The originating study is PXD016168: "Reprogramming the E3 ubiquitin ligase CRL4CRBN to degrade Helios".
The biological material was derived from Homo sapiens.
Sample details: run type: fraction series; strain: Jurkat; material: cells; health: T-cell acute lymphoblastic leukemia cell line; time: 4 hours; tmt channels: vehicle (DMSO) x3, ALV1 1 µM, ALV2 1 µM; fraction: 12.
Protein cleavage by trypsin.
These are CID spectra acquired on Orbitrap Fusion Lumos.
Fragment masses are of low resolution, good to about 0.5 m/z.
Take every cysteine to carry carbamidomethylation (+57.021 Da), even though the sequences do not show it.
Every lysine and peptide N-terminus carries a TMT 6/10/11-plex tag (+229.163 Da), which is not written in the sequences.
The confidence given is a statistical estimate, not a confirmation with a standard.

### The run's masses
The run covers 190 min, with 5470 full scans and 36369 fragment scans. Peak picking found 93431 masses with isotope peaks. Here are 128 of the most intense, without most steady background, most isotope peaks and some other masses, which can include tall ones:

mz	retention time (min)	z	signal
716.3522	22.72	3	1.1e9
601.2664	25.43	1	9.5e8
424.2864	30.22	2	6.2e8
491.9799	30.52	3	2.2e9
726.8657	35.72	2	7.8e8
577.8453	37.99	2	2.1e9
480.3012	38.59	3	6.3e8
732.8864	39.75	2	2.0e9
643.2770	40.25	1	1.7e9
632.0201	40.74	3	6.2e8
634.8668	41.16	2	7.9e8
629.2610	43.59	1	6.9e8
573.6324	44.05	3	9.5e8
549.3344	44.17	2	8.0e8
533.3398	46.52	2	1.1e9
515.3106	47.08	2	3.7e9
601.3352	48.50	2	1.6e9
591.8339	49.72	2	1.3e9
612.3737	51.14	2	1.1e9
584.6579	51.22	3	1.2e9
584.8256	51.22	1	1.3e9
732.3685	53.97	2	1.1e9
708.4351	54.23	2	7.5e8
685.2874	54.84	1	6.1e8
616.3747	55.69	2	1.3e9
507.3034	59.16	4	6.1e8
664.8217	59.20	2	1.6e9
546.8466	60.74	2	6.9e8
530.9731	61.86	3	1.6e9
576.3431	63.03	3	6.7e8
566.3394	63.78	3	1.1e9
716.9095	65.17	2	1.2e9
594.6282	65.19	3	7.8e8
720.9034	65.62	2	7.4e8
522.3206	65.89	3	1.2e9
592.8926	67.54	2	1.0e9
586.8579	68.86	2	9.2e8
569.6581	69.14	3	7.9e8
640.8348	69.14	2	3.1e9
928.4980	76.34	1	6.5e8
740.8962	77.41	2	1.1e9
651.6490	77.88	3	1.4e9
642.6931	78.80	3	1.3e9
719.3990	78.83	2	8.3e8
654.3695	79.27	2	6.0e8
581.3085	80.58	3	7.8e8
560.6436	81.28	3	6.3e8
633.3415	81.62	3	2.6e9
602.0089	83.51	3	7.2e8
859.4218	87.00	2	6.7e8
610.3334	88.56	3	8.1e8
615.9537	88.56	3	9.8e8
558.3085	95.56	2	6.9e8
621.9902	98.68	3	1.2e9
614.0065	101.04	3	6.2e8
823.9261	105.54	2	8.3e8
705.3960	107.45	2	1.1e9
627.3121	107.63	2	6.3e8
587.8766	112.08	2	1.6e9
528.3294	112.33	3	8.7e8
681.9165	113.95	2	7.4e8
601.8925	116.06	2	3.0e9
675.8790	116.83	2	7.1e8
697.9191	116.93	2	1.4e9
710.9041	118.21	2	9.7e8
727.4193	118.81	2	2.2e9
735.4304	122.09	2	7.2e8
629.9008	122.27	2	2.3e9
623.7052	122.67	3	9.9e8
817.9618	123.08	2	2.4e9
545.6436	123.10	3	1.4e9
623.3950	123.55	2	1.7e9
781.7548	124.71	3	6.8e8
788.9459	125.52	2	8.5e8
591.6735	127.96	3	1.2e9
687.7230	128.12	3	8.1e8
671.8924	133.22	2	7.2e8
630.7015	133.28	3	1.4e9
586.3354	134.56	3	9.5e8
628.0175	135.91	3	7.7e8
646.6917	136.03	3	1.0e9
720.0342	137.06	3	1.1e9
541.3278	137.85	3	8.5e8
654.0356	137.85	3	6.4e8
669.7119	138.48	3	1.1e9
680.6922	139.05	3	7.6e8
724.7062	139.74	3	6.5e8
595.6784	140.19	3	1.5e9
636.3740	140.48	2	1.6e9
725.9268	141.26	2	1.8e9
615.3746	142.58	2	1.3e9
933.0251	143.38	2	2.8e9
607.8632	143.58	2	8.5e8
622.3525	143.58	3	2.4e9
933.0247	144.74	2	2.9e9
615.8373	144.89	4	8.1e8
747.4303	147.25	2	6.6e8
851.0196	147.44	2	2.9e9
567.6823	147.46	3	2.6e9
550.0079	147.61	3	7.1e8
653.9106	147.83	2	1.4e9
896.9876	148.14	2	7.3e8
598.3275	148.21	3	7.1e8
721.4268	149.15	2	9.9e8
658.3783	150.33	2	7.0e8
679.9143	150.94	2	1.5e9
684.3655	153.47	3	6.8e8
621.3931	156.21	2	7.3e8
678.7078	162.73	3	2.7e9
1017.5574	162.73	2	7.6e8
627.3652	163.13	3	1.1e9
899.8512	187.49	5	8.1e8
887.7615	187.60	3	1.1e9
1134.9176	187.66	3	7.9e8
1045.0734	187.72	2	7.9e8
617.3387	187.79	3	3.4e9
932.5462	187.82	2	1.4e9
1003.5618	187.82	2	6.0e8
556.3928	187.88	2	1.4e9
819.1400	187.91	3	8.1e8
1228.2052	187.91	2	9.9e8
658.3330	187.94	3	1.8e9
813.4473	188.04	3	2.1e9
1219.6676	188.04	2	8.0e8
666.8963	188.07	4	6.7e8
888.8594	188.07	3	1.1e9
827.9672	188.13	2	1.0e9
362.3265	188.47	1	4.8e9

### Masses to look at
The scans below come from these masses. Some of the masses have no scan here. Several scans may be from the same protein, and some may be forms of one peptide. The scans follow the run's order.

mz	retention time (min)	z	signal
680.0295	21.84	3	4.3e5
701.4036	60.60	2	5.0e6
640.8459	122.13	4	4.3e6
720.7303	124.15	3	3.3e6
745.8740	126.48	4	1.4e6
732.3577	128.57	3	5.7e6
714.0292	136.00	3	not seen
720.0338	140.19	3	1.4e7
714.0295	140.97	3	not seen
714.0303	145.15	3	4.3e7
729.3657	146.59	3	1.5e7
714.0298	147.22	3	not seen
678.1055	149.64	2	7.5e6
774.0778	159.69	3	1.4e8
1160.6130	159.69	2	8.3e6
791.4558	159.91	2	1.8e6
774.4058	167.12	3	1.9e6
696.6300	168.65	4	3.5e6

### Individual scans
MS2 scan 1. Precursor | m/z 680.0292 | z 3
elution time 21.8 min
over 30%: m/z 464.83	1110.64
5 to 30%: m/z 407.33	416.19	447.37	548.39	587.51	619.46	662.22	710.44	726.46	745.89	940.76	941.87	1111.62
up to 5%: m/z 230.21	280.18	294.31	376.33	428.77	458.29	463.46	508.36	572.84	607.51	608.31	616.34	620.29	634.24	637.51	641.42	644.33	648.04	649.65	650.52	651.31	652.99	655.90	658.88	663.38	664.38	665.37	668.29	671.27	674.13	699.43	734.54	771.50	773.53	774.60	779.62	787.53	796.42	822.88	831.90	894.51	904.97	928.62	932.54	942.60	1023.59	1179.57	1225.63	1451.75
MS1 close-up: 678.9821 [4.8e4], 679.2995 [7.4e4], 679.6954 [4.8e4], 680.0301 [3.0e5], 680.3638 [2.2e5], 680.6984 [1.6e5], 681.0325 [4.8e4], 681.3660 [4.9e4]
Matches: {"KPEN(deam)SECDATAK": 0.99}
From: Sortilin (SORT1, Q99523)
Peaks accounted for: b1 2+ 294.31, y1 376.33, b3 2+ 407.33, y2 447.37, b4 2+ 464.83, y3 548.39, b6 2+ 572.84, b1 587.51, y4 619.46, y4 isotope 620.29, b7 2+ 652.99, b8 2+ 710.44, y11 2+ 726.46, y5 734.54, b9 2+ 745.89, b10-H2O 2+ 787.53, b10 2+ 796.42, b11 2+ 831.90, y6 894.51, b4 928.62, y7 1023.59, y8 1110.64, y8 isotope 1111.62, y9 1225.63, y11 1451.75

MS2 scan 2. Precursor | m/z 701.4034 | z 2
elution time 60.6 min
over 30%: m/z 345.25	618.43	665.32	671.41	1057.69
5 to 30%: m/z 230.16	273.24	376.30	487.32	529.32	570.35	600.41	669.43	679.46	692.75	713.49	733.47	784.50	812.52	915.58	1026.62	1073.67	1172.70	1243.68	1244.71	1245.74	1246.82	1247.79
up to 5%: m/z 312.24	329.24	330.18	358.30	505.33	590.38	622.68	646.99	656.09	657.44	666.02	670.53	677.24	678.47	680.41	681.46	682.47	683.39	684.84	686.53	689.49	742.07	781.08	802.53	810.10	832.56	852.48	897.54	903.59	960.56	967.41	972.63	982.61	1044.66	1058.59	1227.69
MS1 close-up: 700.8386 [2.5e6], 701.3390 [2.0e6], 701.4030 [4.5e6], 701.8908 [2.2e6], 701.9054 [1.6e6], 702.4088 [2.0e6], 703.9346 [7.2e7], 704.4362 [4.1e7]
Matches: {"DPGAVDLEK": 0.99}
From: MIF4G domain-containing protein (MIF4GD, A9UHW6)
Peaks accounted for: b1 345.25, y1-H2O 358.30, y1 376.30, y2-H2O 487.32, y2 505.33, y8 2+ 529.32, b4 570.35, y3-H2O 600.41, y3 618.43, b5 669.43, b5 isotope 670.53, precursor-H2O 2+ 692.75, y4 733.47, b6 784.50, y5 832.56, b7 897.54, y6 903.59, y7 960.56, b8 1026.62, y8 1057.69, y8 isotope 1058.59

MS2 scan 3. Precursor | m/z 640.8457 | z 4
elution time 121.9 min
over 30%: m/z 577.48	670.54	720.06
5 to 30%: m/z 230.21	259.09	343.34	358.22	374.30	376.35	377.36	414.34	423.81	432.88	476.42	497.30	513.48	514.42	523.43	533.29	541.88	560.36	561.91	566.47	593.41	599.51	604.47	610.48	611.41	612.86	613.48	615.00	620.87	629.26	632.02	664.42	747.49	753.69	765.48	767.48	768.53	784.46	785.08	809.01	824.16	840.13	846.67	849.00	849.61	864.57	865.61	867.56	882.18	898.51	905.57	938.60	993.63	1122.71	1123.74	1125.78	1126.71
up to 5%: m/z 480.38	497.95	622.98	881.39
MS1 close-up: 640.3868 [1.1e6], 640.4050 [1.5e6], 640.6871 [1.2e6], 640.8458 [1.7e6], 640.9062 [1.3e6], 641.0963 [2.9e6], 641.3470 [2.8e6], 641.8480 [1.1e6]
Matches: {"VTYATVEEVDAAMNARPHK": 0.99}
From: Heterogeneous nuclear ribonucleoprotein A1 (HNRNPA1, P09651) (or a close relative)
Peaks accounted for: y1 376.35, y1 isotope 377.36, y6 2+ 476.42, b7 2+ 497.30, y2 513.48, y12 3+ 523.43, y7 2+ 541.88, y13 3+ 566.47, y8 2+ 577.48, y14 3+ 599.51, y3 610.48, b9 2+ 611.41, y9 2+ 612.86, b4 664.42, y10 2+ 670.54, y11 2+ 720.06, b5-H2O 747.49, b5 765.48, y12 2+ 784.46, y13-H2O 2+ 840.13, y13 2+ 849.00, b6 864.57, b6 isotope 865.61, b7 993.63, b8 1122.71, b8 isotope 1123.74

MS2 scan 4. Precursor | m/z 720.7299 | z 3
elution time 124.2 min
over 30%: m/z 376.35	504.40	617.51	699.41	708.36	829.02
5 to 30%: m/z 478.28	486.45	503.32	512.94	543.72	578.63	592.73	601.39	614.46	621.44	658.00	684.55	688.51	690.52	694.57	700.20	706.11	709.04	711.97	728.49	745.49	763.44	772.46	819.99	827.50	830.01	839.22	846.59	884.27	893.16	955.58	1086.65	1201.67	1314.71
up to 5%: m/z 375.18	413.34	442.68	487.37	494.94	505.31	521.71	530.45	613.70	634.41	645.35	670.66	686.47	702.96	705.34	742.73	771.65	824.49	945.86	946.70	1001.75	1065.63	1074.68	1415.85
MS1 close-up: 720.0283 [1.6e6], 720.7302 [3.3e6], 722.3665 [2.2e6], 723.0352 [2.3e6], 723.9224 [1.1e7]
Matches: {"TPNGEVGAMDLTQLQK": 0.99}
From: Golgin subfamily A member 1 (GOLGA1, Q92805)
Peaks accounted for: y1 376.35, b8 2+ 478.28, y2-H2O 486.45, y2 504.40, y2 isotope 505.31, b10 2+ 601.39, y3 617.51, b11 2+ 658.00, b12-H2O 2+ 699.41, b12 2+ 708.36, b5 728.49, y4 745.49, b13-H2O 2+ 763.44, b13 2+ or y12-H2O 2+ 772.46, b14-H2O 2+ 819.99, b6 827.50, b14 2+ 829.02, y5 846.59, b15 2+ 893.16, b8 955.58, y7 1074.68, b9 1086.65, b10 1201.67, b11 1314.71

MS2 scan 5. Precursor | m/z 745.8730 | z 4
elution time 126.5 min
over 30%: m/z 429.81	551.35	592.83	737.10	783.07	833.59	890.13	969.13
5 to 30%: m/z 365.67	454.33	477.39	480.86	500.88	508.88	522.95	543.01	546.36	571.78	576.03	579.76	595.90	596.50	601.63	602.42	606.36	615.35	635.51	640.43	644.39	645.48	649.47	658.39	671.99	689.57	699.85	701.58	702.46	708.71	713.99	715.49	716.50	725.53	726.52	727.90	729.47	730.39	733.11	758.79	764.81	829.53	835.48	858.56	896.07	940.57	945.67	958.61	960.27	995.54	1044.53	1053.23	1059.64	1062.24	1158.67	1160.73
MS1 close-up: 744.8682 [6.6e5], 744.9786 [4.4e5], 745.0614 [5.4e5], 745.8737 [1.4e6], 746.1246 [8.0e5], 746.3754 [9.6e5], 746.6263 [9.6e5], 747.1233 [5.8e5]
Matches: {"SHFEQWGTLTDCVVMRDPN(deam)TK": 0.95}
From: Heterogeneous nuclear ribonucleoprotein A1 (HNRNPA1, P09651) (or a close relative)
Peaks accounted for: b5 2+ 429.81, b2 454.33, y2 477.39, y6 2+ 480.86, b6 2+ 522.95, b7 2+ 551.35, y9 2+ 645.48, b9 2+ 658.39, y4 689.57, y16 3+ or b10 2+ 708.71, y10 2+ 725.53, b4 730.39, y11 2+ 783.07, y12 2+ 833.59, b5 858.56, y13 2+ 890.13, b13 2+ 896.07, y14 2+ 940.57, b14 2+ 945.67, y15 2+ 969.13, b6 1044.53, y16 2+ 1062.24

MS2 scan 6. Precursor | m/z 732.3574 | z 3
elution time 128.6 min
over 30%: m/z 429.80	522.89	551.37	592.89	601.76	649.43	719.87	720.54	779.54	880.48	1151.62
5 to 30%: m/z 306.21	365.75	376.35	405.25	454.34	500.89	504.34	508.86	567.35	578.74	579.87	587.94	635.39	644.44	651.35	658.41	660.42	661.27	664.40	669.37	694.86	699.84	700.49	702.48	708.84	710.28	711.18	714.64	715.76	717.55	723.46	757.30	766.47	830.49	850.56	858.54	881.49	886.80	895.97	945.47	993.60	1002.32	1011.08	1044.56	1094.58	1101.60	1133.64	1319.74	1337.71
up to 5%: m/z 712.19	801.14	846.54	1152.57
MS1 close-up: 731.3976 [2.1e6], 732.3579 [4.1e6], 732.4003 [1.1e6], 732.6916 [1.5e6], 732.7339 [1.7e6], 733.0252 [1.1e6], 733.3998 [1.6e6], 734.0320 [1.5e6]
Relative to scan 5, this peptide measures about 785.41 Da lighter. Shared peaks include scan 5's b5, b5 2+, b6, b6 2+, b7 2+, b9 2+, b13 2+ and b14 2+. Shifted by that mass, divided by the ion's charge: that scan's y16 2+ to 669.37 (y11 2+ here).
Matches: {"SHFEQWGTLTDCVVMR": 0.99}
From: Heterogeneous nuclear ribonucleoprotein A1 (HNRNPA1, P09651) (or a close relative)
Peaks accounted for: y2 306.21, b4 2+ 365.75, y3 405.25, b5 2+ 429.80, b2 454.34, y4 504.34, b6 2+ 522.89, b7 2+ 551.37, y10-H2O 2+ 567.35, b8-H2O 2+ 592.89, b8 2+ 601.76, b9-H2O 2+ 649.43, b9 2+ 658.41, y11-H2O 2+ 660.42, y5 664.40, y11 2+ 669.37, b10-H2O 2+ 699.84, a4 702.48, b10 2+ 708.84, b11 2+ 766.47, y6 779.54, a5 830.49, b12 2+ 846.54, b5 858.54, y7 880.48, y7 isotope 881.49, b13 2+ 895.97, b14 2+ 945.47, y8 993.60, b15 2+ 1011.08, b6 1044.56, y9 1094.58, b7 1101.60, y10-H2O 1133.64, y10 1151.62, y10 isotope 1152.57, y11-H2O 1319.74, y11 1337.71

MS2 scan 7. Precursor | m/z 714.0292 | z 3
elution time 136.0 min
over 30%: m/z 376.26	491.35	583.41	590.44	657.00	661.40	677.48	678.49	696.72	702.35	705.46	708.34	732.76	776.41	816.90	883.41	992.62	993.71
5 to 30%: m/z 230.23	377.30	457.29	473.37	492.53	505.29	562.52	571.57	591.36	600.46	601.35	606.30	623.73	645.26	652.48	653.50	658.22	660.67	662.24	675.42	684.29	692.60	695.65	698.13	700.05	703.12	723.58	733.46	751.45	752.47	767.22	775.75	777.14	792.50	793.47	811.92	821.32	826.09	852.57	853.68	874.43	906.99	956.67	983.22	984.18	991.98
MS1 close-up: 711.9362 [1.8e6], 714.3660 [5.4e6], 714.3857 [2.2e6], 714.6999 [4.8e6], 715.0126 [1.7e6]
Matches: {"GFAFVTFDD(-h2o)HDSVDK": 0.40, "GFAFVTFD(-h2o)DHDSVDK": 0.40, "other": 0.20}
From: Heterogeneous nuclear ribonucleoprotein A1 (HNRNPA1, P09651) (or a close relative)
Peaks accounted for (first sequence): y1 376.26, y1 isotope 377.30, y2-H2O 473.37, y2 491.35, y2 isotope 492.53, y8 2+ 571.57, y3 590.44, y3 isotope 591.36, b9 2+ 606.30, b4 652.48, b4 isotope 653.50, y4 677.48, y10 2+ 695.65, precursor-H2O 3+ 708.34, b11-H2O 2+ or a5 723.58, b11 2+ 732.76, b5-H2O 733.46, b5 751.45, y5 792.50, b6 852.57

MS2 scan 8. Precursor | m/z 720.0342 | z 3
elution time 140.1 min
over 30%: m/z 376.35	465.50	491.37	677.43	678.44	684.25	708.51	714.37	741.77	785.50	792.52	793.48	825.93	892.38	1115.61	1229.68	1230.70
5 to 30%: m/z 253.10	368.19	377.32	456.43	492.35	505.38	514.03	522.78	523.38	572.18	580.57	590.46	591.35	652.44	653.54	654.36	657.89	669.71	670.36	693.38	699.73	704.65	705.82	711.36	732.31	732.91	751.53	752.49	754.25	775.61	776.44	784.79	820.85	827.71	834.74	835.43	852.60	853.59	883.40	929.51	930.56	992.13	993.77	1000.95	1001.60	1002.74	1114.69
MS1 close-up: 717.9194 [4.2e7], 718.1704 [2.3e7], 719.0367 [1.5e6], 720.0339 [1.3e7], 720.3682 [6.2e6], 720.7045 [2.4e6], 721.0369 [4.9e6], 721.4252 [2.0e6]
Matches: {"GFAFVTFDDHDSVDK": 0.99}
From: Heterogeneous nuclear ribonucleoprotein A1 (HNRNPA1, P09651) (or a close relative)
Peaks accounted for: y1 376.35, y1 isotope 377.32, y6 2+ 465.50, y2 491.37, y2 isotope 492.35, b3 505.38, y7-H2O 2+ 514.03, y7 2+ 522.78, y8 2+ 580.57, y3 590.46, y3 isotope 591.35, b4 652.44, y4 677.43, y4 isotope 678.44, b10 2+ 684.25, y10 2+ 704.65, precursor-H2O 3+ 714.37, b11 2+ 741.77, b5 751.53, b5 isotope 752.49, y11 2+ 754.25, b12 2+ 784.79, y5 792.52, y5 isotope 793.48, y12 2+ 827.71, b13 2+ 834.74, b6 852.60, b14 2+ 892.38, y6 929.51, y6 isotope 930.56, b8 1114.69, b9 1229.68

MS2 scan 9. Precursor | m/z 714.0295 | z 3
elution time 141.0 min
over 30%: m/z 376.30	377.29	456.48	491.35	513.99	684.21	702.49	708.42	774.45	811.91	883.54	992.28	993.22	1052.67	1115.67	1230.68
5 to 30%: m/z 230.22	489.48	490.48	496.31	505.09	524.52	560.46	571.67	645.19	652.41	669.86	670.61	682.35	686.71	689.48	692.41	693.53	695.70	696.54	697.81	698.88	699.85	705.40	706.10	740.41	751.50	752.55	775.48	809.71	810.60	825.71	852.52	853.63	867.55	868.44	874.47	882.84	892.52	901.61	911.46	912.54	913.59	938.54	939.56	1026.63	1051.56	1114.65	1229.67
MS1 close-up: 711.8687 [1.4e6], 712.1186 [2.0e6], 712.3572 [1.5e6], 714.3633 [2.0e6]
Relative to scan 8, the neutral mass is about 18.01 Da lighter. The peaks in common include that scan's b4, b5, b6, b8, b9, b10 2+, y1 and y2. Moved by the same mass, divided by the ion's charge: that scan's b13 2+ to 825.71, y5 to 774.45, y6 to 911.46, y6 2+ to 456.48, y7 2+ to 513.99.
Matches: {"GFAFVTFDDHD(-h2o)SVDK": 0.60, "GFAFVTFDDHDS(-h2o)VDK": 0.30}
From: Heterogeneous nuclear ribonucleoprotein A1 (HNRNPA1, P09651) (or a close relative)
Peaks accounted for (first sequence): y1 376.30, y1 isotope 377.29, y6 2+ 456.48, y2 491.35, y7 2+ 513.99, y9 2+ 645.19, b4 652.41, b10 2+ 684.21, y10 2+ 695.70, precursor-H2O 3+ 708.42, b5 751.50, b5 isotope 752.55, y5 774.45, y5 isotope 775.48, b13 2+ 825.71, b6 852.52, b14 2+ 882.84, y6 911.46, y7 1026.63, b8 1114.65, b9 1229.67

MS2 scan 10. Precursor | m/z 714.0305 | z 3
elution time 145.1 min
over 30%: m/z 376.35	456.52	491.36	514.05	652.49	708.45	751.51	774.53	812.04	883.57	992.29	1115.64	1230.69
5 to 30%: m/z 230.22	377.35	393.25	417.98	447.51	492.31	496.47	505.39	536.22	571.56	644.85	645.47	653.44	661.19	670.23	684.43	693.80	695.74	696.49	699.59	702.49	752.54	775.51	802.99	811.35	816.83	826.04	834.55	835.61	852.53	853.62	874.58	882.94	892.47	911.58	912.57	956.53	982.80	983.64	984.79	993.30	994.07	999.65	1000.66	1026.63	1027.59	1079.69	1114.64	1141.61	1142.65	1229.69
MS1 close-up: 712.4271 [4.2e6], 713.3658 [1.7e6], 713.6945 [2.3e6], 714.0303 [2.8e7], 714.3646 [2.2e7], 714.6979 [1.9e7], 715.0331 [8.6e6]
Relative to scan 8, the neutral mass is about 18.01 Da lighter. Shared peaks include scan 8's b3, b4, b5, b6, b8, b9, y1 and y2. Moved by the same mass, divided by the ion's charge: that scan's b14 2+ to 882.94, y5 to 774.53, y6 to 911.58, y6 2+ to 456.52, y7 2+ to 514.05.
Matches: {"GFAFVTFDDHD(-h2o)SVDK": 0.60, "GFAFVTFDDHDS(-h2o)VDK": 0.30}
From: Heterogeneous nuclear ribonucleoprotein A1 (HNRNPA1, P09651) (or a close relative)
Peaks accounted for (first sequence): y1 376.35, y1 isotope 377.35, y6 2+ 456.52, y2 491.36, y2 isotope 492.31, b3 505.39, y7 2+ 514.05, y8 2+ 571.56, y9 2+ 644.85, b4 652.49, b4 isotope 653.44, y10 2+ 695.74, precursor-H2O 3+ 708.45, b5 751.51, b5 isotope 752.54, y5 774.53, y5 isotope 775.51, b6-H2O 834.55, b6-H2O isotope 835.61, b6 852.53, b14 2+ 882.94, y6 911.58, b7 999.65, y7 1026.63, y7 isotope 1027.59, b8 1114.64, y8 1141.61, b9 1229.69

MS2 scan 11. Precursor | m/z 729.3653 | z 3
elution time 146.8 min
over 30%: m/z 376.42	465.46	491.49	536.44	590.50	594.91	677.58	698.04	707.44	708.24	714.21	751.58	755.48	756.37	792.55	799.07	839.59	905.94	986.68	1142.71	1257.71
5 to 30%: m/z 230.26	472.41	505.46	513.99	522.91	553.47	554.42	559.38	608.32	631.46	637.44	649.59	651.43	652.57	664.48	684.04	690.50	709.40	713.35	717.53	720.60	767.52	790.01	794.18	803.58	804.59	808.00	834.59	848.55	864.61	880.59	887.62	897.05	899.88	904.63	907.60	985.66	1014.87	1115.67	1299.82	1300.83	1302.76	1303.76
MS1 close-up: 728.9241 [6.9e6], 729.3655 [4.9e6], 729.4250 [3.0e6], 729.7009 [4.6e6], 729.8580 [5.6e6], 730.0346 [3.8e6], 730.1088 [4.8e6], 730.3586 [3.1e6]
Against scan 8, this peptide measures about 27.99 Da heavier. Recurring here: scan 8's b5, y1, y2, y3, y4, y5, y6 2+ and y7 2+. Moved by the same mass, divided by the ion's charge: scan 8's b6 to 880.59, b8 to 1142.71, b9 to 1257.71, b10 2+ to 698.04, b11 2+ to 755.48.
Matches: {"GFAFVT(fo)FDDHDSVDK": 0.85, "other": 0.15}
From: Heterogeneous nuclear ribonucleoprotein A1 (HNRNPA1, P09651) (or a close relative)
Peaks accounted for: y1 376.42, y6 2+ 465.46, y2 491.49, b3 505.46, y7 2+ 522.91, y3 590.50, b4 652.57, y4 677.58, b10 2+ 698.04, b5 751.58, b11 2+ 755.48, b12-H2O 2+ 790.01, y5 792.55, b12 2+ 799.07, b13-H2O 2+ 839.59, b13 2+ 848.55, b6 880.59, b14-H2O 2+ 897.05, b14 2+ 905.94, b8 1142.71, b9 1257.71

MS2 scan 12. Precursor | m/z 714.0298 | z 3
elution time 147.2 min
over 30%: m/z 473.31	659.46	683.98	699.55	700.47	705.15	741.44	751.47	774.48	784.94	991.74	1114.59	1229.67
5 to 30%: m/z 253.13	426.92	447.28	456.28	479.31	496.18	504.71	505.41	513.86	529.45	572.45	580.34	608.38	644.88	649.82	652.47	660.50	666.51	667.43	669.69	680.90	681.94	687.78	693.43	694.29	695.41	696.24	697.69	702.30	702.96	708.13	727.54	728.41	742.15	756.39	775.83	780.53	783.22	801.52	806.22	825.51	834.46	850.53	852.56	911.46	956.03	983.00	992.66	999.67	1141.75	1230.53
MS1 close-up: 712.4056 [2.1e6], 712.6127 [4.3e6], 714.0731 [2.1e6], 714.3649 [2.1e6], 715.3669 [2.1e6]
Compared with scan 8, this peptide measures about 18.01 Da lighter. Recurring here: that scan's b4, b5, b6, b8, b9, b10 2+, b11 2+ and b12 2+. Moved by the same mass: scan 8's y2 to 473.31, y3 to 572.45, y4 to 659.46, y5 to 774.48, y6 to 911.46.
Matches: {"GFAFVTFDDHDSVD(-h2o)K": 0.90}
From: Heterogeneous nuclear ribonucleoprotein A1 (HNRNPA1, P09651) (or a close relative)
Peaks accounted for: y2-NH3 or y6 2+ 456.28, y2 473.31, b3 505.41, y7 2+ 513.86, y3 572.45, y9 2+ 644.88, b4 652.47, y4 659.46, y4 isotope 660.50, b10 2+ 683.98, y10 2+ 695.41, precursor-H2O 3+ 708.13, b11 2+ 741.44, b5 751.47, y5 774.48, b12 2+ 784.94, b13-H2O 2+ 825.51, b13 2+ or b6-H2O 834.46, b6 852.56, y6 911.46, b7 999.67, b8 1114.59, b9 1229.67, b9 isotope 1230.53

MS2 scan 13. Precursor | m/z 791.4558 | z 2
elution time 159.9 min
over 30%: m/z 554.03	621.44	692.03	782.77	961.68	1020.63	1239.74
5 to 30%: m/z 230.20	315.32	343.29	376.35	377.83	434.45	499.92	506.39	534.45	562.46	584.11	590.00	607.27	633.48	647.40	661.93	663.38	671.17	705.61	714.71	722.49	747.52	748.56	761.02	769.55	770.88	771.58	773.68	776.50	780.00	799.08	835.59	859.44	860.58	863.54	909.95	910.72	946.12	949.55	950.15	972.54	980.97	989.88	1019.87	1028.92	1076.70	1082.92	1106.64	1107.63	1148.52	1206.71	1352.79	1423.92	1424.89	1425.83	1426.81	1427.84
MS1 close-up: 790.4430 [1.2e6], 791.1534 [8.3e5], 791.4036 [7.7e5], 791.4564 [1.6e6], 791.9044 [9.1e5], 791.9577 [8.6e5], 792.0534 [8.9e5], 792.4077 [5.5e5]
Matches: {"LYDTLNAWK": 0.99}
From: Eukaryotic translation initiation factor 3 subunit M (EIF3M, Q7L2H7)
Peaks accounted for: a1 315.32, b1 343.29, y1 376.35, b2 506.39, y2 562.46, b3 621.44, y3 633.48, b4 722.49, y4 747.52, y4 isotope 748.56, precursor-H2O 2+ 782.77, b5 835.59, y5 860.58, b6 949.55, y6 961.68, b7 1020.63, y7 1076.70, b8 1206.71, y8 1239.74

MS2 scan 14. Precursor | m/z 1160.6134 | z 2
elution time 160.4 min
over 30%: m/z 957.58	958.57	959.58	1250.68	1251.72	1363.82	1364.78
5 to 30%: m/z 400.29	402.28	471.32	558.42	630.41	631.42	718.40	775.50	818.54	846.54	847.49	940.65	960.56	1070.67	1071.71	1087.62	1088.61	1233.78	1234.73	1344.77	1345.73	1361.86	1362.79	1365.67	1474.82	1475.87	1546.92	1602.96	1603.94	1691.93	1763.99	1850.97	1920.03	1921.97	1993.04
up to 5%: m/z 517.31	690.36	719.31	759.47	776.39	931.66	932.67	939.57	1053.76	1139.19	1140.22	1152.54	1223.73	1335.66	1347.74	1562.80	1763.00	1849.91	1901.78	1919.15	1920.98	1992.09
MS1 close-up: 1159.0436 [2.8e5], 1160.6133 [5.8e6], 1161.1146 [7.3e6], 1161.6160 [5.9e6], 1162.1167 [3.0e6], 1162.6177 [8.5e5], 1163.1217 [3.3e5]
Matches: {"VAASCGAIQYIPTELDQVR": 0.99}
From: Eukaryotic translation initiation factor 3 subunit M (EIF3M, Q7L2H7)
Peaks accounted for: b2 400.29, y3 402.28, b3 471.32, y4 517.31, b4 558.42, y5 630.41, y5 isotope 631.42, a5 690.36, b5 718.40, b5 isotope 719.31, y6 759.47, b6 775.50, b6 isotope 776.39, a7 818.54, b7 846.54, b7 isotope 847.49, a8 931.66, y8-H2O 939.57, y8-NH3 940.65, y8 957.58, y9-NH3 1053.76, y9 1070.67, b9 1087.62, b9 isotope 1088.61, y10 1233.78, b10 1250.68, y11-NH3 1344.77, y11-NH3 isotope 1345.73, y11 1361.86, b11 1363.82, y12 1474.82, y14 1602.96, y15 1763.00, y16 1849.91, b16 1919.15, y18 1992.09

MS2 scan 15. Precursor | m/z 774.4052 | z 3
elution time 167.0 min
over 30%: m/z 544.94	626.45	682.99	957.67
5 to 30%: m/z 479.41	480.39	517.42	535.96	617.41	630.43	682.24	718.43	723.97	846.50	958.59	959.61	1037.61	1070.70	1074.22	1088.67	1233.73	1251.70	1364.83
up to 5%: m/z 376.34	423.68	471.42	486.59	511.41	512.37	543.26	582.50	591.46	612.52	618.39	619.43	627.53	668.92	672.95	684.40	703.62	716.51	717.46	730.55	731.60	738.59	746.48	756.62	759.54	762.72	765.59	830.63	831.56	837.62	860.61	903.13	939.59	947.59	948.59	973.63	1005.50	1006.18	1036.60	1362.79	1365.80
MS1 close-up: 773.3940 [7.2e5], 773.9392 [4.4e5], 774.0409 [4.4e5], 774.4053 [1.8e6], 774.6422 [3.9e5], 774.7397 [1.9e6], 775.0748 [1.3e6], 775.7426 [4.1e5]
Against scan 14, this peptide measures about 0.98 Da heavier. Shared peaks include scan 14's b3, b5, b7, y4, y5, y6, y8 and y9.
Matches: {"VAASCGAIQ(deam)YIPTELDQVR": 0.99}
From: Eukaryotic translation initiation factor 3 subunit M (EIF3M, Q7L2H7)
Peaks accounted for: b3 471.42, y8 2+ 479.41, y4 517.42, b9 2+ 544.94, b10 2+ 626.45, y5 630.43, b11 2+ 682.99, b5 718.43, y12 2+ 738.59, y6 759.54, b7 846.50, y7 860.61, b15 2+ 903.13, y8-H2O 939.59, y8 957.67, y8 isotope 958.59, y9 1070.70, b18 2+ 1074.22, b9 1088.67, b10 1251.70, y11 1362.79, b11 1364.83, b11 isotope 1365.80

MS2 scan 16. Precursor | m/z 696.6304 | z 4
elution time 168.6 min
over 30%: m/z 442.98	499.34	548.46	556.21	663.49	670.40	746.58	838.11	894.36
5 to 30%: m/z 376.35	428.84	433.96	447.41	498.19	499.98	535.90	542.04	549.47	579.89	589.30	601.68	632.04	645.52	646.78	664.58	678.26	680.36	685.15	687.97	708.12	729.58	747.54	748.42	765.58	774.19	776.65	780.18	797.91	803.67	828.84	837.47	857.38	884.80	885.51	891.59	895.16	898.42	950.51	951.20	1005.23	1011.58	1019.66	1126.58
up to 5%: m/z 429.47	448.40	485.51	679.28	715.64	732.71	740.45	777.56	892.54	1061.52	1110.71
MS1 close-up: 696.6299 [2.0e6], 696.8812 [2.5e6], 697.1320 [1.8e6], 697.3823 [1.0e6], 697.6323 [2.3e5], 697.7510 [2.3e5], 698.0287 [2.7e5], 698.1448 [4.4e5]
Matches: {"IPYGSHIIPFHLCQDLDTAK": 0.99}
From: Leucine-rich repeat protein 1 (LRR1, Q96L50)
Peaks accounted for: y1 376.35, y2-H2O 429.47, b6 2+ 442.98, y2 447.41, y2 isotope 448.40, b7 2+ 499.34, y3 548.46, y3 isotope 549.47, b8 2+ 556.21, b13 3+ 589.30, b14 3+ 632.04, y4-H2O 645.52, y4 663.49, y4 isotope 664.58, b15 3+ 670.40, y10 2+ 715.64, b5-H2O 729.58, b11 2+ 746.58, y5 776.65, y5 isotope 777.56, y11-H2O 2+ or b18 3+ 780.18, y12 2+ 837.47, y6 891.59, y6 isotope 892.54, y13 2+ 894.36, y14 2+ 950.51, y7 1019.66, b8 1110.71

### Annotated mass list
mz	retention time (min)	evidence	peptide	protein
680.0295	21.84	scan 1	KPEN(deam)SECDATAK	SORT1
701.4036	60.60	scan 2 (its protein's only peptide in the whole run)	DPGAVDLEK	MIF4GD (rests on one peptide)
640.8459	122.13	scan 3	VTYATVEEVDAAMNARPHK	HNRNPA1 (or a close relative)
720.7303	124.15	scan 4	TPNGEVGAMDLTQLQK	GOLGA1
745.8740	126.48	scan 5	SHFEQWGTLTDCVVMRDPN(deam)TK	HNRNPA1 (or a close relative)
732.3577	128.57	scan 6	SHFEQWGTLTDCVVMR	HNRNPA1 (or a close relative)
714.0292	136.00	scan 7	GFAFVTFDD(-h2o)HDSVDK (site uncertain)	HNRNPA1 (or a close relative)
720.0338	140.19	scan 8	GFAFVTFDDHDSVDK	HNRNPA1 (or a close relative)
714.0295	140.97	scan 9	GFAFVTFDDHD(-h2o)SVDK (site uncertain)	HNRNPA1 (or a close relative)
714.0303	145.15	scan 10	GFAFVTFDDHD(-h2o)SVDK (site uncertain)	HNRNPA1 (or a close relative)
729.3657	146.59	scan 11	GFAFVT(fo)FDDHDSVDK	HNRNPA1 (or a close relative)
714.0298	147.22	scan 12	GFAFVTFDDHDSVD(-h2o)K	HNRNPA1 (or a close relative)
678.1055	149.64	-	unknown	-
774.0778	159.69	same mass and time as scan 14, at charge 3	VAASCGAIQYIPTELDQVR	EIF3M
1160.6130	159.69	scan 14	VAASCGAIQYIPTELDQVR	EIF3M
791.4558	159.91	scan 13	LYDTLNAWK	EIF3M
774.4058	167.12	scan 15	VAASCGAIQ(deam)YIPTELDQVR	EIF3M
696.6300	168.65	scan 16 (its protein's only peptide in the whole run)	IPYGSHIIPFHLCQDLDTAK	LRR1 (rests on one peptide)

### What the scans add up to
- Scans 3, 5, 6, 7, 8, 9, 10, 11 and 12: 4 peptides of Heterogeneous nuclear ribonucleoprotein A1 (HNRNPA1, P09651). These scans cover residues 32-52, 60-78 and 147-161 of its 372 residues. Each could also come from a close relative.
- Scans 13, 14 and 15: 2 peptides of Eukaryotic translation initiation factor 3 subunit M (EIF3M, Q7L2H7). These scans cover residues 130-148 and 350-358 of its 374 residues.